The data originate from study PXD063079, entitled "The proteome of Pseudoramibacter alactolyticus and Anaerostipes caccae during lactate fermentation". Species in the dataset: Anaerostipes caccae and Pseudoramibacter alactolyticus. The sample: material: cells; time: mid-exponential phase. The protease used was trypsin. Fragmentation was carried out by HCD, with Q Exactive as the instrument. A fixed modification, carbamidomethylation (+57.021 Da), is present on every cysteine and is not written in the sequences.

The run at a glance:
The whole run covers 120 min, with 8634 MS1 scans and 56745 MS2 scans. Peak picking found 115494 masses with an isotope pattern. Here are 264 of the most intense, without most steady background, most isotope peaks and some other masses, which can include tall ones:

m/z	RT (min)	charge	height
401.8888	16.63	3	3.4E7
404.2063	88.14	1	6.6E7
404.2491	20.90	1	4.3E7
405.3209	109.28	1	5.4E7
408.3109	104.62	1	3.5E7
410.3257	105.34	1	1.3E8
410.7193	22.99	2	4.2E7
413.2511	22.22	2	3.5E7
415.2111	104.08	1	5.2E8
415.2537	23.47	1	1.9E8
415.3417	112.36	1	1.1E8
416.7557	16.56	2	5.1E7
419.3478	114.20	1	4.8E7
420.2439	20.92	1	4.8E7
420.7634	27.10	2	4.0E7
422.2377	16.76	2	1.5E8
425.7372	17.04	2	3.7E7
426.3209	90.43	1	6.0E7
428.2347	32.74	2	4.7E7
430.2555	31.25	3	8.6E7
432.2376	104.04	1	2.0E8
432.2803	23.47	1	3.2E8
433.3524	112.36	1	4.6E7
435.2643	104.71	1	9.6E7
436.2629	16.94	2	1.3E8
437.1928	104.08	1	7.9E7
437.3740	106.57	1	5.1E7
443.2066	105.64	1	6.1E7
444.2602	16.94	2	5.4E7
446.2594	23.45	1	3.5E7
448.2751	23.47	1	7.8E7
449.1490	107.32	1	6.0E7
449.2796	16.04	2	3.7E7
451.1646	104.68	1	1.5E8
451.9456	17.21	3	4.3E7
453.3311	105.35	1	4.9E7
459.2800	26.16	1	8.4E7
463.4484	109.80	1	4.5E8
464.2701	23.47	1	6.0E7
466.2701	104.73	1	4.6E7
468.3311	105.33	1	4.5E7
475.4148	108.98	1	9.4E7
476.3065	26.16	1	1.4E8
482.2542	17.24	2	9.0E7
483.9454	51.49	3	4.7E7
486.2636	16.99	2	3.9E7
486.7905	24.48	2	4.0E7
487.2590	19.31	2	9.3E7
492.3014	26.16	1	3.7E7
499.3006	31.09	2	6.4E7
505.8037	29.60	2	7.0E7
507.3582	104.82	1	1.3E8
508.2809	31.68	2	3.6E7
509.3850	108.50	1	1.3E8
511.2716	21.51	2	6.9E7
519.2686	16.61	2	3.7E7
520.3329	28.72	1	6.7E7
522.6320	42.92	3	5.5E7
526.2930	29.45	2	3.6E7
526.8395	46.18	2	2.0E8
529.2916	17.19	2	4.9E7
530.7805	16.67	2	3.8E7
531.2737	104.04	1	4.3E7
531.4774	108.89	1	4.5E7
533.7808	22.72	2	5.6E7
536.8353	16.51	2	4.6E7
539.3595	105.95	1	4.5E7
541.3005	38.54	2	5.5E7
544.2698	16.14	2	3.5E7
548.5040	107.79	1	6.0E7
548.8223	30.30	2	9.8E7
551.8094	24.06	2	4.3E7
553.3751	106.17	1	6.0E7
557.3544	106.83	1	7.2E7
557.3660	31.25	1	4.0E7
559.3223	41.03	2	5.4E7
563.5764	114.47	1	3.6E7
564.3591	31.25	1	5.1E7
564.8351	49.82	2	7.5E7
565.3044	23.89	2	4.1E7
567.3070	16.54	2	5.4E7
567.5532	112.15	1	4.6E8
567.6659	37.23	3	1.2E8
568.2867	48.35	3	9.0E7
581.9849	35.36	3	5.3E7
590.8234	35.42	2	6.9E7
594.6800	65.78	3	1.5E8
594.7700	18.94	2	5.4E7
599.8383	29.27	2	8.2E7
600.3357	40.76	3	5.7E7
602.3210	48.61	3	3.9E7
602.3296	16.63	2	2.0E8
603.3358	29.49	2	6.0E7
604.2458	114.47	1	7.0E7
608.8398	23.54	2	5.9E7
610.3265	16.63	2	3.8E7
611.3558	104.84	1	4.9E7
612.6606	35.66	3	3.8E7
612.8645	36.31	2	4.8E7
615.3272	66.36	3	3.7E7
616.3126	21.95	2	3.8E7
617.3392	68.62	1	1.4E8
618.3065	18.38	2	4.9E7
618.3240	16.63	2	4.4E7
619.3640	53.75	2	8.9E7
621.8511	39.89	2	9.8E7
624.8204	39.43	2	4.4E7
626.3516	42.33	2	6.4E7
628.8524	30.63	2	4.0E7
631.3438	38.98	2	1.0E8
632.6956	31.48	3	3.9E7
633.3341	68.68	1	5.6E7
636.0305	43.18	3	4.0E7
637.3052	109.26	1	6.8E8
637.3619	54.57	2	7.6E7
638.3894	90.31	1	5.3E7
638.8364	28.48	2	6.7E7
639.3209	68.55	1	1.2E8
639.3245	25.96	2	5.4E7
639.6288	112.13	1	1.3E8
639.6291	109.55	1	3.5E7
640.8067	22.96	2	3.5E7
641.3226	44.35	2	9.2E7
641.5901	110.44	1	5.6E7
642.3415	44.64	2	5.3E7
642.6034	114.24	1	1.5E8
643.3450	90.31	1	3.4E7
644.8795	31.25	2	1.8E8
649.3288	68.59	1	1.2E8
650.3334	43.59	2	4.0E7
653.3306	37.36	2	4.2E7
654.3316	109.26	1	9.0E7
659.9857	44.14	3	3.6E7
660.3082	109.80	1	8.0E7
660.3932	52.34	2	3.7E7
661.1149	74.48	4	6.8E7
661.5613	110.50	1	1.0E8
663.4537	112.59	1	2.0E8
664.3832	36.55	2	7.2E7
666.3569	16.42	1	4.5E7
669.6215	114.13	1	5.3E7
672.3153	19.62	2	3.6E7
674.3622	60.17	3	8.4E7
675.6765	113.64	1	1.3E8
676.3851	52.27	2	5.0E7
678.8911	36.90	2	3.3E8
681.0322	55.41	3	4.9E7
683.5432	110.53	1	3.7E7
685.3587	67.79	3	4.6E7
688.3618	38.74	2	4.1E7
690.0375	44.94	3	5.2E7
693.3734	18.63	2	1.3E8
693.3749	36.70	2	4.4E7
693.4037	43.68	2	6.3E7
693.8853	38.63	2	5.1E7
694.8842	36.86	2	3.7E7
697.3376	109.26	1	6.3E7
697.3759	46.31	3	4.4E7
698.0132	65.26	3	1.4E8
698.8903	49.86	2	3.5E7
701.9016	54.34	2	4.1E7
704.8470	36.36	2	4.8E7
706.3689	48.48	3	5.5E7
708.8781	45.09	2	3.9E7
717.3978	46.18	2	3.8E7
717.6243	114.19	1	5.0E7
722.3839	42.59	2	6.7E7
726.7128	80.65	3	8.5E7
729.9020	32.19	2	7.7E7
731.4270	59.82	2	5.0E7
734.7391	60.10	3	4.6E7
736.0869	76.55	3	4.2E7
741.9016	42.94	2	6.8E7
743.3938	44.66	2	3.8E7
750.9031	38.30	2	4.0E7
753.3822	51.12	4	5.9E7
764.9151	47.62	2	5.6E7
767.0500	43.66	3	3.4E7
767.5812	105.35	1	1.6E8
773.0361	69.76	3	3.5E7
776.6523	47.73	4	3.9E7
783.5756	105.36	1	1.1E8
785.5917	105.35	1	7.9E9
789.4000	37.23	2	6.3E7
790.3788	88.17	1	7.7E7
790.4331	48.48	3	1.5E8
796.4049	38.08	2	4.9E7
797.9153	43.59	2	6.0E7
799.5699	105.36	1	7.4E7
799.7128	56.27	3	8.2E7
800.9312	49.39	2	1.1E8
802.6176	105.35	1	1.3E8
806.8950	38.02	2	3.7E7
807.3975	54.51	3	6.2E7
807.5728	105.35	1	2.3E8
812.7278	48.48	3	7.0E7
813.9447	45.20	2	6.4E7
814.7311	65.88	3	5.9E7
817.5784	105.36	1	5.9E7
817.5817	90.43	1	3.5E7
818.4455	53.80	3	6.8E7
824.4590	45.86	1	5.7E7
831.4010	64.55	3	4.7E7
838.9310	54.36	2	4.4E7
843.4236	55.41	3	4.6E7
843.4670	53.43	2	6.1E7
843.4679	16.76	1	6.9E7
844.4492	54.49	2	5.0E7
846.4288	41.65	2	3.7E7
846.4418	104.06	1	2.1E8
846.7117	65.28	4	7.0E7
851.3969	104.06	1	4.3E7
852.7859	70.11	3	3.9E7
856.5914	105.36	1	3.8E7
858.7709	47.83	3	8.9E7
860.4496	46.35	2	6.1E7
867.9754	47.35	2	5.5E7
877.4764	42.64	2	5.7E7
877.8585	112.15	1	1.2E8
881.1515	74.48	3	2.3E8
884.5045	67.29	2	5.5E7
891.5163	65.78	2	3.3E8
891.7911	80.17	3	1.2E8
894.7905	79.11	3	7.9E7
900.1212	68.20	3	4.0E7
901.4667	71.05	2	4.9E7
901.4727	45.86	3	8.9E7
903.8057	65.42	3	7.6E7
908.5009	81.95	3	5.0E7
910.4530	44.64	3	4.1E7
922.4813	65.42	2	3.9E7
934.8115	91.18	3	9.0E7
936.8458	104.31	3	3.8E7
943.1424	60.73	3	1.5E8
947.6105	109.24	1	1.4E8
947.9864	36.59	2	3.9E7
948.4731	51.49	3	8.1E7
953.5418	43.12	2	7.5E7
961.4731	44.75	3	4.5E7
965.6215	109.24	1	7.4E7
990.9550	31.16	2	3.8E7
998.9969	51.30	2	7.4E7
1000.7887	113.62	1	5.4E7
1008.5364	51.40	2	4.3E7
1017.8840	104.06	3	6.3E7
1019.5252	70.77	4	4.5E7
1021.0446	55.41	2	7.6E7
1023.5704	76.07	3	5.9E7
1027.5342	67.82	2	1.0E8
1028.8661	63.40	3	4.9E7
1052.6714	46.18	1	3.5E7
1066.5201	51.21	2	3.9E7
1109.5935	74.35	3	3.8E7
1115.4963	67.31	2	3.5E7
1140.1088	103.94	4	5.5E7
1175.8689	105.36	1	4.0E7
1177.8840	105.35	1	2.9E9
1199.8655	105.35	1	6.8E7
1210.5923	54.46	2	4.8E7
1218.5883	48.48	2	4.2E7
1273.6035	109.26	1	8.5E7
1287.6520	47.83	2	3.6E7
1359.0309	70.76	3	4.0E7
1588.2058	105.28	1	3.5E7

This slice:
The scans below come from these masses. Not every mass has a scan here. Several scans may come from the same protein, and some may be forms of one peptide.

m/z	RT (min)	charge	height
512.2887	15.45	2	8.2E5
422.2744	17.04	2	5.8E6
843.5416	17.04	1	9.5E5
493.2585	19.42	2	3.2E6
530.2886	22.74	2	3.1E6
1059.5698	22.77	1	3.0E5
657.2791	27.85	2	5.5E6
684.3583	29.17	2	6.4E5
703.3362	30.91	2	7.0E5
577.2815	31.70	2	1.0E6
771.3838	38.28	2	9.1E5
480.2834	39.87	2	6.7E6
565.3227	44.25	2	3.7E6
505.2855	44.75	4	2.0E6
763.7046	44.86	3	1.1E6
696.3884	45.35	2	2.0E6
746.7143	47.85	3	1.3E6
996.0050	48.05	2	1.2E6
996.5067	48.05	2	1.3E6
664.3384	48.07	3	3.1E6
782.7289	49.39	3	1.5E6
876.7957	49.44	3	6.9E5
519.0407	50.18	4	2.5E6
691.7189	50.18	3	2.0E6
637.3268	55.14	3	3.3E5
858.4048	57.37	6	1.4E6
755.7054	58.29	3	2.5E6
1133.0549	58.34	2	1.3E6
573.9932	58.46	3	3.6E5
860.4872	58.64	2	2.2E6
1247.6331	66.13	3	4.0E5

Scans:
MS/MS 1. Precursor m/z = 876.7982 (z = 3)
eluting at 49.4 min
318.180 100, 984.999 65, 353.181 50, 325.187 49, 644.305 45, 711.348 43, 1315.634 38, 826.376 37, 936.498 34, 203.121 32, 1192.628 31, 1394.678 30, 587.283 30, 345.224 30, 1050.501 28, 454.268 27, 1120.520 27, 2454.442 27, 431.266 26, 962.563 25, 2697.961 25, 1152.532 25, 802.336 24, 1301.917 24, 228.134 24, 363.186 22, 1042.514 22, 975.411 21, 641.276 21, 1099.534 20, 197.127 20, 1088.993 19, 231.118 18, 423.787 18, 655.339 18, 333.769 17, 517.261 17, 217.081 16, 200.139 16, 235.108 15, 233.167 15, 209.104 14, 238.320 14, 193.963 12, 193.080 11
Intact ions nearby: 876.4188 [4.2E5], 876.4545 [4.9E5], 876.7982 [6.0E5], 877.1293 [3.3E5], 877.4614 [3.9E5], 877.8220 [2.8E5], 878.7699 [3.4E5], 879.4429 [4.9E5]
Leading candidate: unassigned

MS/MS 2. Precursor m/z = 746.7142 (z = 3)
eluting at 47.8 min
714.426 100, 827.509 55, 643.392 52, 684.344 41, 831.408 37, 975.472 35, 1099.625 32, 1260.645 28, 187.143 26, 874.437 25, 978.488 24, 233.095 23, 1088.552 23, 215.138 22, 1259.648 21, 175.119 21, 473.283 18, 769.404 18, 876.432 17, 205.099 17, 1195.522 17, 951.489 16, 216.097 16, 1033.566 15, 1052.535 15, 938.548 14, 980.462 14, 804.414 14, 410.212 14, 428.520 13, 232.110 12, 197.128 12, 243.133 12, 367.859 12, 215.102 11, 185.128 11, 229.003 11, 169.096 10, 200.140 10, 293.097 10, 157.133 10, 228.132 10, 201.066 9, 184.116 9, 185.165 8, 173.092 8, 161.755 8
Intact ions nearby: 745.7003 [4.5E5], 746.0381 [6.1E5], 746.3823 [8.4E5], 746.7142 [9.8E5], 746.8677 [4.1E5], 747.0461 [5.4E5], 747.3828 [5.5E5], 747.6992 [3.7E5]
Leading candidate: GNRDAGLFFCGSQIAGLQGIR isolated at M+1 - 0.99
Source protein: Probable nitronate monooxygenase (HMP0721_1893, E6MIQ8)
Labelled peaks:
y7 714.43
y8 827.51
y6 643.39
b7 684.34
b8 831.41
b19 2+ 975.47
y11 1099.63
y12 13C 1260.65
b9 978.49
y12 1259.65
y1 175.12
y4 473.28
b11 1195.52
SQ internal 216.10
y9-NH3 938.55
IA internal 185.13
IA-CO internal 157.13

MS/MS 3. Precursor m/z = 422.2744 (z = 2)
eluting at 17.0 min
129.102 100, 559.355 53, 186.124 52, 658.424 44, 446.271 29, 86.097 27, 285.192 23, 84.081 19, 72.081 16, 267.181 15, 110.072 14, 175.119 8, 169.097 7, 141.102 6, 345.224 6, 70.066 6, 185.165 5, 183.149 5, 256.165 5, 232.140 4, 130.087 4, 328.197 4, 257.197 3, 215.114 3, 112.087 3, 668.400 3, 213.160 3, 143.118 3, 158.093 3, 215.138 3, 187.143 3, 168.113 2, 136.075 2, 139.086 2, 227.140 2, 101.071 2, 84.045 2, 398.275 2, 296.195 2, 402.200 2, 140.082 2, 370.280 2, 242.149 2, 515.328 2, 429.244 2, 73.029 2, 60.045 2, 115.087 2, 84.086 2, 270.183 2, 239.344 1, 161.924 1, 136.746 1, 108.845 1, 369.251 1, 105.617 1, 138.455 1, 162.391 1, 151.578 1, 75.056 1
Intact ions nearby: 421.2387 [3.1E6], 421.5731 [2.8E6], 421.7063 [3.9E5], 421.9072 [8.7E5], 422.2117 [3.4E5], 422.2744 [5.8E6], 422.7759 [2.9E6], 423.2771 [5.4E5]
Leading candidate: GKVITIGR - 0.95
Source protein: Cytidylate kinase (HMP0721_0230, E6MDZ7)
Labelled peaks:
y5 559.36
b2 186.12
y6 658.42
y4 446.27
immonium L/I 86.10
b3 285.19
immonium K-NH3 84.08
immonium V 72.08
b3-H2O 267.18
y1 175.12
b2-NH3 169.10
y3 345.22
VI-CO internal 185.17
y2 232.14
y3-NH3 328.20
a3 257.20
y2-NH3 215.11
immonium R-NH3 112.09
VI internal 213.16
y1-NH3 158.09
IT internal 215.14
IT-CO internal 187.14
b2-H2O 168.11
b4 398.28
a4 370.28
y4-NH3 429.24

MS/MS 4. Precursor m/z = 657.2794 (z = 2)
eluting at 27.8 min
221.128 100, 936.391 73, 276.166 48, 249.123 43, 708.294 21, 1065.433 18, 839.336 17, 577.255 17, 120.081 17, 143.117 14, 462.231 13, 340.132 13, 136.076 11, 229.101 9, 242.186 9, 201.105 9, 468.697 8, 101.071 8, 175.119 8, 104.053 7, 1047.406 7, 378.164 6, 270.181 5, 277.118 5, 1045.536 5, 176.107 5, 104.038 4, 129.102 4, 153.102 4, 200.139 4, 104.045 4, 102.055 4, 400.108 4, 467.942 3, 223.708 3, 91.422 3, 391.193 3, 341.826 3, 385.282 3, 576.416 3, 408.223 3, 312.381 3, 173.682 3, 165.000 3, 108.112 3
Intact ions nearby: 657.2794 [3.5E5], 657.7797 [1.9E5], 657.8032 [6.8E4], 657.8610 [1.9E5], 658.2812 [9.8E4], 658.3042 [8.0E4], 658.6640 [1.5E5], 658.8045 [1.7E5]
Leading candidate: TFEPMMDADTR - 0.99
Source protein: Glycerol kinase (glpK, E6MJW5)
Labelled peaks:
a2 221.13
y8 936.39
y2 276.17
b2 249.12
y6 708.29
y9 1065.43
y7 839.34
y5 577.26
immonium F 120.08
y4 462.23
PM internal 229.10
PM-CO internal 201.11
y8 2+ 468.70
y1 175.12
immonium M 104.05
b3 378.16
FE internal 277.12
immonium E 102.06
y3 391.19

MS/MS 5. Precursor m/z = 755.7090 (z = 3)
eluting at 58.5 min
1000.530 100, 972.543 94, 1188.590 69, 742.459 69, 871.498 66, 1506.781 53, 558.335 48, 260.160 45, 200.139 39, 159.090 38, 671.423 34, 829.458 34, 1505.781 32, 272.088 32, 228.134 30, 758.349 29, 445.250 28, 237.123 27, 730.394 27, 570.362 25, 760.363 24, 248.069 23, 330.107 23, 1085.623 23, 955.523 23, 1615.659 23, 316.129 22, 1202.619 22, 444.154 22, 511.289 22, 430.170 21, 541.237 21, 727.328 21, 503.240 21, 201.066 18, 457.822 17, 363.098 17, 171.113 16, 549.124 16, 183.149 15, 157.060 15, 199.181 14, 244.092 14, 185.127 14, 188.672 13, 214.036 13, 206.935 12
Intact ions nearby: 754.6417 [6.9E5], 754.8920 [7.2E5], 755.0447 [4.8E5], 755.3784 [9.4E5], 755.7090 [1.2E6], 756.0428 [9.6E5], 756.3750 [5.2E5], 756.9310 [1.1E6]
Leading candidate: SCDPAKVPYCITEALIQAAR isolated at M+2 - 0.90
Source protein: Probable nitronate monooxygenase (HMP0721_1893, E6MIQ8)
Labelled peaks:
y9 972.54
y7 742.46
y8 871.50
y13 13C 1506.78
y5 558.34
y6 671.42
y13 1505.78
b7 758.35
y4 445.25
b2 248.07
y10 1085.62
y9-NH3 955.52
CDPA internal 444.15
b3 363.10

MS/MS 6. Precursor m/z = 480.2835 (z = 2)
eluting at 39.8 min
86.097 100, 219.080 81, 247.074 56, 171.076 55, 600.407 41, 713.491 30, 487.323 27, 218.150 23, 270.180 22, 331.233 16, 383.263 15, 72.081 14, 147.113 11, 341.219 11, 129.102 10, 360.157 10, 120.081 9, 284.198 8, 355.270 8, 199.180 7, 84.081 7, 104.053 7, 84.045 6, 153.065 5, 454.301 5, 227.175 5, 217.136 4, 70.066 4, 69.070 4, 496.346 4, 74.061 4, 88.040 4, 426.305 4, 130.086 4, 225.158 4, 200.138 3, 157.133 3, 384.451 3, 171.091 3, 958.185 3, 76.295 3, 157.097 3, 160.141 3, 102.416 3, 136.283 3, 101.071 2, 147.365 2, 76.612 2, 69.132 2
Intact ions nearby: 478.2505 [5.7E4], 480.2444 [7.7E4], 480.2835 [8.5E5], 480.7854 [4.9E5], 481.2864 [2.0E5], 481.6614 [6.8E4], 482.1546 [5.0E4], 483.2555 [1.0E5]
Leading candidate: MDIINILK - 0.65; else something unlisted - 0.35
Source protein: Tex-like protein N-terminal domain protein (ANACAC_03246, B0MH09, Anaerostipes caccae), if the peptide is right
Labelled peaks:
immonium L/I 86.10
a2 219.08
b2 247.07
y5 600.41
y6 713.49
y4 487.32
y1 147.11
IIN internal 341.22
y1-H2O 129.10
b3 360.16
y3-H2O 355.27
II-CO internal 199.18
immonium K-NH3 84.08
immonium M 104.05
IINI internal 454.30
II internal 227.18
immonium D 88.04
y1-NH3 130.09

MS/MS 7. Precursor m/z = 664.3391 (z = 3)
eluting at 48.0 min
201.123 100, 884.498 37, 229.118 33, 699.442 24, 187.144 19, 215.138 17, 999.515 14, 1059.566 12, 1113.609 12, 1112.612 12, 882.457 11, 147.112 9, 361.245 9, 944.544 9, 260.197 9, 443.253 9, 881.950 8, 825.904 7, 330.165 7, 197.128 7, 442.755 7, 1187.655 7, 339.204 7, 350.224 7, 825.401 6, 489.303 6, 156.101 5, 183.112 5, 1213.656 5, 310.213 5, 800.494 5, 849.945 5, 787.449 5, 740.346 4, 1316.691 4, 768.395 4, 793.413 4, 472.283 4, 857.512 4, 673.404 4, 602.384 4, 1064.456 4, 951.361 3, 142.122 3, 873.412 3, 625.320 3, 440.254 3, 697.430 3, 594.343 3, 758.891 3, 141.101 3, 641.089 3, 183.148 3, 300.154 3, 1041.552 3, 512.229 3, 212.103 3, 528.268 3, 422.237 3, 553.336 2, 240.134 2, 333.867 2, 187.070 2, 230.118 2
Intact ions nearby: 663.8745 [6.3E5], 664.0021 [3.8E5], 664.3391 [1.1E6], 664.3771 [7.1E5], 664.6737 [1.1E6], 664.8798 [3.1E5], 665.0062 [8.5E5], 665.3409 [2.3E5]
Leading candidate: DILDAM(ox)EKDSGTPLQTLK - 0.99
Source protein: Glycerol kinase (glpK, E6MJW5)
Labelled peaks:
a2 201.12
b2 229.12
y6 699.44
TL-CO internal 187.14
TL internal 215.14
y10 1059.57
y16 2+ 13C 882.46
y1 147.11
y3 361.25
y9 944.54
y2 260.20
y16 2+ 881.95
y15 2+ 13C 825.90
TL-H2O internal 197.13
y11 1187.66
PLQ internal 339.20
y6 2+ 350.22
y15 2+ 825.40
y4 489.30
y7 800.49
y16-CH4SO 2+ 849.95
b7-CH4SO 740.35
y12 1316.69
y4-NH3 472.28
y8 857.51
y5 602.38
y11 2+ 594.34
y14-H2O 2+ 758.89
LDA internal 300.15
y10-H2O 1041.55
b5 528.27
PLQTL internal 553.34
DA internal 187.07

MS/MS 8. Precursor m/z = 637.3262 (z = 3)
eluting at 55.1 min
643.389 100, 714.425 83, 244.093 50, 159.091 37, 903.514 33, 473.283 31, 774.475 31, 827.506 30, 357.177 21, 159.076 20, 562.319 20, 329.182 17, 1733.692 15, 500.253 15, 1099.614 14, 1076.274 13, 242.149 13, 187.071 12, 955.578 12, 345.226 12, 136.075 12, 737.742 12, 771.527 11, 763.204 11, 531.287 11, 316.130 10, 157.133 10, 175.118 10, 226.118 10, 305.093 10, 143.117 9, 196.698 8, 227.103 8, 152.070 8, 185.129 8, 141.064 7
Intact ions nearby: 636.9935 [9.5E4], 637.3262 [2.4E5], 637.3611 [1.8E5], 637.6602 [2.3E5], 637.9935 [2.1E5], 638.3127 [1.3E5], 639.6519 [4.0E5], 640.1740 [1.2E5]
Leading candidate: DAGLFFCGSQIAGLQGIR - 0.99
Source protein: Probable nitronate monooxygenase (HMP0721_1893, E6MIQ8)
Labelled peaks:
y6 643.39
y7 714.43
b3 244.09
y4 473.28
y8 827.51
b4 357.18
a2 159.08
a4 329.18
y11 1099.61
QI internal 242.15
b2 187.07
y9 955.58
y3 345.23
IA-CO internal 157.13
y1 175.12
CGS internal 305.09
IA internal 185.13

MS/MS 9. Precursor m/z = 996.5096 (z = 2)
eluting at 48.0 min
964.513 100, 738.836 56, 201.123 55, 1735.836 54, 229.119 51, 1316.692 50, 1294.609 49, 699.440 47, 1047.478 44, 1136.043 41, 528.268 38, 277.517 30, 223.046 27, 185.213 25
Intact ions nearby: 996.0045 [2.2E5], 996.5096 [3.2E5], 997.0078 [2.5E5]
Leading candidate: DILDAM(ox)EKDSGTPLQTLK isolated at M+1 - 0.90
Source protein: Glycerol kinase (glpK, E6MJW5)
Labelled peaks:
a2 201.12
b2 229.12
y6 699.44
b5 528.27

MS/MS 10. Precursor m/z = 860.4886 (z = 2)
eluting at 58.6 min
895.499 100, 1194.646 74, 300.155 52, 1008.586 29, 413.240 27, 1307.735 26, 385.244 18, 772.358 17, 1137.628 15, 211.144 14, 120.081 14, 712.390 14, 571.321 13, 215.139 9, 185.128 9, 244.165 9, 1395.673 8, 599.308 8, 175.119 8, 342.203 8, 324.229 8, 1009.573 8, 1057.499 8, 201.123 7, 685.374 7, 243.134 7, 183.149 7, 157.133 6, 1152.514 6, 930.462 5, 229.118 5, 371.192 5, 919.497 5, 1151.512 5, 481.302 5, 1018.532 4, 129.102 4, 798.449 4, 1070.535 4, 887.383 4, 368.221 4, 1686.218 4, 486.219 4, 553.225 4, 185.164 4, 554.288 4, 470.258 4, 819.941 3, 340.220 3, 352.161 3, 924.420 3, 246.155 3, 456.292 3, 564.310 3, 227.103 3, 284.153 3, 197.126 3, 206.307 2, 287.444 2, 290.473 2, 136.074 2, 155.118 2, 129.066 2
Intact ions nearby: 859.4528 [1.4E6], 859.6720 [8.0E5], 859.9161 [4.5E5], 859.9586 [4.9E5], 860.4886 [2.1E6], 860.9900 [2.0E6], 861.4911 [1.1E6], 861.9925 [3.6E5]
Leading candidate: ALDILGELPINPEVAR - 0.99
Source protein: Iron-sulfur cluster carrier protein (HMP0721_0809, E6MFP8)
Labelled peaks:
y8 895.50
y11 1194.65
b3 300.16
y9 1008.59
b4 413.24
y12 1307.74
a4 385.24
y10 1137.63
LP internal 211.14
b7 712.39
y5 571.32
EL-CO internal 215.14
b2 185.13
y1 175.12
LDI internal 342.20
LPI internal 324.23
LD-CO internal 201.12
EL internal 243.13
LP-CO internal 183.15
a2 157.13
LD internal 229.12
y7 798.45
y5-NH3 554.29
y2 246.16
PE internal 227.10

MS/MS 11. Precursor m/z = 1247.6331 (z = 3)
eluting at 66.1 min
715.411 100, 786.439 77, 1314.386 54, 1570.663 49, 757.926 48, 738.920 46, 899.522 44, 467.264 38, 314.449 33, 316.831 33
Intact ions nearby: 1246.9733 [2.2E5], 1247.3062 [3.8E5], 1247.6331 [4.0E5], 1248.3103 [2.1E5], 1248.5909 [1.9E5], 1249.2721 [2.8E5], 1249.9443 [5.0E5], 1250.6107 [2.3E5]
Leading candidate: AAVDAGVDAVVSGAGIPLSLPEYAEDGPAM(ox)IAPIVSSGR isolated at M+2 - 0.45; else AAVDAGVDAVVSGAGIP(ox)LSLPEYAEDGPAMIAPIVSSGR isolated at M+2 - 0.05; else AAVDAGVDAVVSGAGIPLSLP(ox)EYAEDGPAMIAPIVSSGR isolated at M+2 - 0.05; else AAVDAGVDAVVSGAGIPLSLPEYAEDGP(ox)AMIAPIVSSGR isolated at M+2 - 0.05; else something unlisted - 0.40
Source protein: Probable nitronate monooxygenase (HMP0721_1893, E6MIQ8), if the peptide is right
Labelled peaks under the best match:
y7 715.41
y8 786.44
y9 899.52

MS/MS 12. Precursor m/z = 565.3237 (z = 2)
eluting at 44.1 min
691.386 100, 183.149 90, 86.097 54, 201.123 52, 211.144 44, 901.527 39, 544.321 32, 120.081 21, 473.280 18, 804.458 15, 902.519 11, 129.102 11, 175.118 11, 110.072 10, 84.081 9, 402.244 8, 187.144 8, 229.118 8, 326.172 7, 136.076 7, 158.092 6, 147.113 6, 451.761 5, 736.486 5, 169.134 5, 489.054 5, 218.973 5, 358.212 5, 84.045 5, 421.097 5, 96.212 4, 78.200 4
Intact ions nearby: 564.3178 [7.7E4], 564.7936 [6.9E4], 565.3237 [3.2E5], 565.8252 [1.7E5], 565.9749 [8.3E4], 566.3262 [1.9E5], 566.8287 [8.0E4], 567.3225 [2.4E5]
Leading candidate: DIPIFAAGGIR - 0.99
Source protein: Probable nitronate monooxygenase (HMP0721_1893, E6MIQ8)
Labelled peaks:
y7 691.39
IP-CO internal 183.15
immonium L/I 86.10
a2 201.12
IP internal 211.14
y9 901.53
y6 544.32
immonium F 120.08
y5 473.28
y8 804.46
y1 175.12
y4 402.24
b2 229.12
b3 326.17
y1-NH3 158.09
PIF internal 358.21

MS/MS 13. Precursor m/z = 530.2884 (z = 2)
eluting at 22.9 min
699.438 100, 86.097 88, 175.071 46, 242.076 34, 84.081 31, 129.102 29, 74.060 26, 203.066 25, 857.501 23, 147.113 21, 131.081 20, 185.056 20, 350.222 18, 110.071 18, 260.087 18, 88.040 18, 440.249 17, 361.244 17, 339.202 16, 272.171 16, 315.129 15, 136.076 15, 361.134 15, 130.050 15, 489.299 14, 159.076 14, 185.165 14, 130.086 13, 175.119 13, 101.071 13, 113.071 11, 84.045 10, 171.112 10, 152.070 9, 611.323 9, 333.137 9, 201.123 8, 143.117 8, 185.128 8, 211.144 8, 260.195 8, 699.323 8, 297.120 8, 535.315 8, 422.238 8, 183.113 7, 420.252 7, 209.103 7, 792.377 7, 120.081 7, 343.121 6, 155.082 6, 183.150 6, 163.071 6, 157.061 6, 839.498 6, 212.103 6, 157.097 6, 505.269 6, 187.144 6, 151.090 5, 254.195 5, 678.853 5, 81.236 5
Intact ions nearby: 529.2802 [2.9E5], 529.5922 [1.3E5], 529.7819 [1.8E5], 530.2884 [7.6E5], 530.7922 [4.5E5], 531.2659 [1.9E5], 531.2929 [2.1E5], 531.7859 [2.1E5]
Against scan 7, the neutral mass is about 931.43 Da lighter. The peaks in common include that scan's y1, y2, y3, y4, y6, y6 2+ and y8.
Leading candidate: DSGTPLQTLK - 0.99
Source protein: Glycerol kinase (glpK, E6MJW5)
Labelled peaks:
y6 699.44
immonium L/I 86.10
a2 175.07
b3-H2O 242.08
immonium K-NH3 84.08
y1-H2O 129.10
immonium T 74.06
b2 203.07
y8 857.50
y1 147.11
GT-CO internal 131.08
b2-H2O 185.06
y6 2+ 350.22
b3 260.09
a1 88.04
TPLQ internal 440.25
y3 361.24
PLQ internal 339.20
b4 361.13
y4 489.30
GT internal 159.08
y1-NH3 130.09
immonium Q 101.07
immonium Q-NH3 84.05
a4 333.14
PL internal 211.14
y2 260.20
b7 699.32
y8-H2O 2+ 420.25
b4-H2O 343.12
PL-CO internal 183.15
y8-H2O 839.50

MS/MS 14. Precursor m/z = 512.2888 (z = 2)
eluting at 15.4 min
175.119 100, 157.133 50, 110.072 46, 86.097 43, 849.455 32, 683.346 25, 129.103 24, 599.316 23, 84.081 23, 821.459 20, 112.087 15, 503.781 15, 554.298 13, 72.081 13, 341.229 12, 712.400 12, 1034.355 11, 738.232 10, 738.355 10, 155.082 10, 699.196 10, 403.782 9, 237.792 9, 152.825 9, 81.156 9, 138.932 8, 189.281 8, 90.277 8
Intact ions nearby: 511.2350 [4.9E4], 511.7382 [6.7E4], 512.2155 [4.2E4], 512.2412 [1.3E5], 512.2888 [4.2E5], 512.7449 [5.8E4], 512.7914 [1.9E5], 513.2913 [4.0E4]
Leading candidate: ALREEIHR - 0.85; else something unlisted - 0.15
Source protein: Probable nitronate monooxygenase (HMP0721_1893, E6MIQ8)
Labelled peaks:
y1 175.12
a2 157.13
immonium H 110.07
immonium L/I 86.10
b7 849.46
y5 683.35
b5 599.32
a7 821.46
immonium R-NH3 112.09
parent-NH3 2+ 503.78
y4 554.30
b3 341.23
b6 712.40

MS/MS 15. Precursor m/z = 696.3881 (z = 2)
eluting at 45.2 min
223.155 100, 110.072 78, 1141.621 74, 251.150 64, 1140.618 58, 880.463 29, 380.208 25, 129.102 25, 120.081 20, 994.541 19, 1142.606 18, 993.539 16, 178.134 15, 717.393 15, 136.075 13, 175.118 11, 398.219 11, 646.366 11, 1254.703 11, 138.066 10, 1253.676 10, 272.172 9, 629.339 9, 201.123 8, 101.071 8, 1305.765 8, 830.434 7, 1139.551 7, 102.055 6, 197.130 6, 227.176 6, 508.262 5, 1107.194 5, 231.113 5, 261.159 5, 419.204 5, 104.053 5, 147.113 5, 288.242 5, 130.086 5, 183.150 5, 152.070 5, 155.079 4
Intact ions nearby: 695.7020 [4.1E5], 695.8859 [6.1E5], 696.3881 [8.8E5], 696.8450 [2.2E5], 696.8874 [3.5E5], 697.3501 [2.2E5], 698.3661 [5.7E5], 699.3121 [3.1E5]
Leading candidate: HIFIYAPLNFR isolated at M+1 - 0.99
Source protein: Cytidylate kinase (HMP0721_0230, E6MDZ7)
Labelled peaks:
a2 223.16
immonium H 110.07
y9 13C 1141.62
b2 251.15
y9 1140.62
y7 880.46
b3-H2O 380.21
immonium F 120.08
y8 13C 994.54
y8 993.54
y6 717.39
immonium Y 136.08
y1 175.12
b3 398.22
y5 646.37
y5-NH3 629.34
IF internal 261.16
y3-NH3 419.20

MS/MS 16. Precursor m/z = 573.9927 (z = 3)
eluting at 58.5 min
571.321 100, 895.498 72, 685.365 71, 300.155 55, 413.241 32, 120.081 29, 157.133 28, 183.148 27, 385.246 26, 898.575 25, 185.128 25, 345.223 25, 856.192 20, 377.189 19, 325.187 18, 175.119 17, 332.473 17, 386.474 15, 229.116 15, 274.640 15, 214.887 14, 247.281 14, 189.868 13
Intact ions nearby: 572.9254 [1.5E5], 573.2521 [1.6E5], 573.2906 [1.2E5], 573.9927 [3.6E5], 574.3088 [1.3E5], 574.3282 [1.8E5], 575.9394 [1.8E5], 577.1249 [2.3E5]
Same neutral mass as scan 10, in a different charge state and at about the same time. The peaks in common include scan 10's b2, b3, b4, y1, y5 and y8.
Leading candidate: ALDILGELPINPEVAR - 0.99
Source protein: Iron-sulfur cluster carrier protein (HMP0721_0809, E6MFP8)
Labelled peaks:
y5 571.32
y8 895.50
y6 685.37
b3 300.16
b4 413.24
a2 157.13
a4 385.25
b2 185.13
y3 345.22
PIN internal 325.19
y1 175.12
LD internal 229.12

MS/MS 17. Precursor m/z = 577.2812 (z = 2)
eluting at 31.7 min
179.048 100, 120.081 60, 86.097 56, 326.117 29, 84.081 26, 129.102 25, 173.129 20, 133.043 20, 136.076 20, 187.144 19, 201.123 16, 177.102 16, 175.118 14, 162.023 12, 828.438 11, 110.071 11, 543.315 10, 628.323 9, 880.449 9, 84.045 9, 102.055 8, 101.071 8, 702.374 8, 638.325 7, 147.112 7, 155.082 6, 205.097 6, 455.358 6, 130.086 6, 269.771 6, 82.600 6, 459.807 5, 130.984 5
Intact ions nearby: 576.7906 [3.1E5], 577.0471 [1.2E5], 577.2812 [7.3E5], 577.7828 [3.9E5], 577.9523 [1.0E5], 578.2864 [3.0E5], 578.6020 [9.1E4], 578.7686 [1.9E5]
Leading candidate: TVKDVVADFC - 0.90
Source protein: Probable nitronate monooxygenase (HMP0721_1893, E6MIQ8)
Labelled peaks:
y1 179.05
immonium F 120.08
y2 326.12
immonium K-NH3 84.08
a2 173.13
immonium C(cam) 133.04
b2 201.12
b8 828.44
b5 543.32

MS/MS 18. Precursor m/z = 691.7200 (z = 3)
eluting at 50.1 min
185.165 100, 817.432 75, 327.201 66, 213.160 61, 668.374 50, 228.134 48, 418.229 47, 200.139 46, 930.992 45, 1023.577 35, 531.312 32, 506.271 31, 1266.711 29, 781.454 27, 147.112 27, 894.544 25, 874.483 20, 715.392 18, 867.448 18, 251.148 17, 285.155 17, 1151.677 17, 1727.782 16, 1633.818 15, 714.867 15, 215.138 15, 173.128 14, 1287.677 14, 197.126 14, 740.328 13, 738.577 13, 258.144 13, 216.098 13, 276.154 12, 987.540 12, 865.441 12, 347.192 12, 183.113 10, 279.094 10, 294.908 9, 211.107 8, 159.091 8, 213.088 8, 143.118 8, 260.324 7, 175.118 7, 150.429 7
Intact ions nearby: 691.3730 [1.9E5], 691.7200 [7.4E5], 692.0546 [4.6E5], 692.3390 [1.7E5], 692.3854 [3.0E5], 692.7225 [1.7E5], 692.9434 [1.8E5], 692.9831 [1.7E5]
Leading candidate: VLNIGFYDKEIIHLAAEK - 0.99
Source protein: Cytidylate kinase (HMP0721_0230, E6MDZ7)
Labelled peaks:
a2 185.17
y14 2+ 817.43
b3 327.20
b2 213.16
y6 668.37
LN internal 228.13
y4 418.23
LN-CO internal 200.14
y16 2+ 930.99
y9 1023.58
y5 531.31
y11 1266.71
y7 781.45
y1 147.11
y8 894.54
y12 2+ 715.39
IH internal 251.15
NIG internal 285.16
y10 1151.68
y2-H2O 258.14
y2 276.15
y17 2+ 987.54
y3 347.19

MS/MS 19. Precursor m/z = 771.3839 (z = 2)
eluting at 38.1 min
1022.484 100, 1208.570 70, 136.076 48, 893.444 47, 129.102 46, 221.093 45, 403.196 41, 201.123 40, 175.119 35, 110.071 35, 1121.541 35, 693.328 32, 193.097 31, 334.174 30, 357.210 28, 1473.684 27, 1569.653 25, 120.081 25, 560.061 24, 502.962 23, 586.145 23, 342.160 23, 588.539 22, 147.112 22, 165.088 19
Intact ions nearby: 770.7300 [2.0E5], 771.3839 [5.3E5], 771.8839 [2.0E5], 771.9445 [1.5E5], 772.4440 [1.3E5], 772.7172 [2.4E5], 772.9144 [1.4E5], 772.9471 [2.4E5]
Leading candidate: GYISVETVNDAAFR - 0.99
Source protein: Cytidylate kinase (HMP0721_0230, E6MDZ7)
Labelled peaks:
y9 1022.48
y11 1208.57
immonium Y 136.08
y8 893.44
b2 221.09
b4-H2O 403.20
IS internal 201.12
y1 175.12
y10 1121.54
y6 693.33
a2 193.10
b3 334.17
immonium F 120.08

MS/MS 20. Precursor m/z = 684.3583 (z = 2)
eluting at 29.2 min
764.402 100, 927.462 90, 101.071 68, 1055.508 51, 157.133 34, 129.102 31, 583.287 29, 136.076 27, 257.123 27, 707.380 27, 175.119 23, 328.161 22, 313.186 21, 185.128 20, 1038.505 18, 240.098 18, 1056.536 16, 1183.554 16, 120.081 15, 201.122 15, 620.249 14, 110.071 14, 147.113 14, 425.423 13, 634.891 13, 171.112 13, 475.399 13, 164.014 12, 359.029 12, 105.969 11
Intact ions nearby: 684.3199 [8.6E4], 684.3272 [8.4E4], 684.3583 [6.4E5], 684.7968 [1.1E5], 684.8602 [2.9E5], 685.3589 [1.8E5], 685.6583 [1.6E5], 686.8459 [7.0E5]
Leading candidate: IAQQYGGTFNLR - 0.99
Source protein: Glutamine--tRNA ligase (glnS, E6MEZ1)
Labelled peaks:
y7 764.40
y8 927.46
immonium Q 101.07
a2 157.13
y10-H2O 2+ 583.29
immonium Y 136.08
QQ internal 257.12
y6 707.38
y1 175.12
AQQ internal 328.16
b3 313.19
b2 185.13
y9-NH3 1038.51
immonium F 120.08

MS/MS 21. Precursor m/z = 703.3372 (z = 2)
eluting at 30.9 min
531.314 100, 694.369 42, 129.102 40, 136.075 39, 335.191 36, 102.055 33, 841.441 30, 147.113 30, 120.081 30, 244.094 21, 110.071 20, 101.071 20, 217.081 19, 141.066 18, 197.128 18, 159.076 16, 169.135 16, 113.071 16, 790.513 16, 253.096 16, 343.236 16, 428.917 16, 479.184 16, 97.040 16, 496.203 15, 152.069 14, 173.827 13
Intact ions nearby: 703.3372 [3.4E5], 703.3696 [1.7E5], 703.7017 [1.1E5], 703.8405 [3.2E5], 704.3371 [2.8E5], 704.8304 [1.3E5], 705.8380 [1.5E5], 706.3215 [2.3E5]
Leading candidate: GTENYFYPVTSK - 0.99
Source protein: Iron-sulfur cluster carrier protein (HMP0721_0809, E6MFP8)
Labelled peaks:
y5 531.31
y6 694.37
y1-H2O 129.10
immonium Y 136.08
y3 335.19
immonium E 102.06
y7 841.44
y1 147.11
immonium F 120.08
EN internal 244.09
b2-H2O 141.07
PV internal 197.13
b2 159.08
PV-CO internal 169.14

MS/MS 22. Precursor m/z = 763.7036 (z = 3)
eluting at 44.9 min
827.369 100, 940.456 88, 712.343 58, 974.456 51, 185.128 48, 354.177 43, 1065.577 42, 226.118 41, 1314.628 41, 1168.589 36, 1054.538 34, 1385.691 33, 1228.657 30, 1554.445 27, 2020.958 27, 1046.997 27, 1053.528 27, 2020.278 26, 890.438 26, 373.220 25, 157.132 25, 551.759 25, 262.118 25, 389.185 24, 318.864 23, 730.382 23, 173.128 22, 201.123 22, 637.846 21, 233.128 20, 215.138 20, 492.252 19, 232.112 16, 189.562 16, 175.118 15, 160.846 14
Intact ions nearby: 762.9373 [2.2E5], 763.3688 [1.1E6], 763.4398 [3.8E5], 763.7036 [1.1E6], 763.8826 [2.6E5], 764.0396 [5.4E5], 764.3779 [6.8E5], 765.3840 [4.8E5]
Leading candidate: not identified

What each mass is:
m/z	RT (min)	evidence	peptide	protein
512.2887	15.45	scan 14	ALREEIHR	Probable nitronate monooxygenase (E6MIQ8)
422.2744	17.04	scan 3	GKVITIGR	Cytidylate kinase (E6MDZ7)
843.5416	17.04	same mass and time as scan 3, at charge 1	GKVITIGR	Cytidylate kinase (E6MDZ7)
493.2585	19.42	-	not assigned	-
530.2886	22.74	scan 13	DSGTPLQTLK	glpK
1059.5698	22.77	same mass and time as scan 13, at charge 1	DSGTPLQTLK	glpK
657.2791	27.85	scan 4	TFEPMMDADTR	glpK
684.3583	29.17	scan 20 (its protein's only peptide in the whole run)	IAQQYGGTFNLR	glnS (rests on one peptide)
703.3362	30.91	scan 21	GTENYFYPVTSK	Iron-sulfur cluster carrier protein (E6MFP8)
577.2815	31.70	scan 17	TVKDVVADFC	Probable nitronate monooxygenase (E6MIQ8)
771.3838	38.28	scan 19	GYISVETVNDAAFR	Cytidylate kinase (E6MDZ7)
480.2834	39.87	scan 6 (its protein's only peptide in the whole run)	MDIINILK (uncertain)	Tex-like protein N-terminal domain protein (B0MH09), if the peptide is right (rests on one peptide)
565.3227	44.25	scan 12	DIPIFAAGGIR	Probable nitronate monooxygenase (E6MIQ8)
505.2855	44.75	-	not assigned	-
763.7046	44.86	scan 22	not assigned	-
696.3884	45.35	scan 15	HIFIYAPLNFR isolated at M+1	Cytidylate kinase (E6MDZ7)
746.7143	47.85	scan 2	GNRDAGLFFCGSQIAGLQGIR isolated at M+1	Probable nitronate monooxygenase (E6MIQ8)
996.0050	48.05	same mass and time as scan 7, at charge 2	DILDAM(ox)EKDSGTPLQTLK	glpK
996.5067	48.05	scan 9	DILDAM(ox)EKDSGTPLQTLK isolated at M+1	glpK
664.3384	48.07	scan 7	DILDAM(ox)EKDSGTPLQTLK	glpK
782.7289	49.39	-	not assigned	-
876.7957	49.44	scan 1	not assigned	-
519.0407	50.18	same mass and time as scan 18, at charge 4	VLNIGFYDKEIIHLAAEK	Cytidylate kinase (E6MDZ7)
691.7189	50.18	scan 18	VLNIGFYDKEIIHLAAEK	Cytidylate kinase (E6MDZ7)
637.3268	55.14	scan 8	DAGLFFCGSQIAGLQGIR	Probable nitronate monooxygenase (E6MIQ8)
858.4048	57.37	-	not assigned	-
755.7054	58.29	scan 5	SCDPAKVPYCITEALIQAAR isolated at M+2	Probable nitronate monooxygenase (E6MIQ8)
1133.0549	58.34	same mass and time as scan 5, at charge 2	SCDPAKVPYCITEALIQAAR isolated at M+2	Probable nitronate monooxygenase (E6MIQ8)
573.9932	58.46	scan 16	ALDILGELPINPEVAR	Iron-sulfur cluster carrier protein (E6MFP8)
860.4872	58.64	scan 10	ALDILGELPINPEVAR	Iron-sulfur cluster carrier protein (E6MFP8)
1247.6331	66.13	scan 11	AAVDAGVDAVVSGAGIPLSLPEYAEDGPAM(ox)IAPIVSSGR isolated at M+2 (only a guess)	Probable nitronate monooxygenase (E6MIQ8), if the peptide is right

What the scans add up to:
- Scans 2, 5, 8, 12, 14 and 17: 6 peptides of Probable nitronate monooxygenase (HMP0721_1893, E6MIQ8). These scans cover residues 68-75, 208-218 and 303-353 of its 353 residues. Scan 11 may belong here too.
- Scans 3, 15, 18 and 19: 4 peptides of Cytidylate kinase (HMP0721_0230, E6MDZ7). These scans cover residues 8-15, 31-48, 79-92 and 126-136 of its 205 residues.
- Scans 4, 7, 9 and 13: 3 peptides of Glycerol kinase (glpK, E6MJW5). These scans cover residues 388-405 and 467-477 of its 502 residues.
- Scans 10, 16 and 21: 2 peptides of Iron-sulfur cluster carrier protein (HMP0721_0809, E6MFP8). These scans cover residues 103-114 and 246-261 of its 287 residues.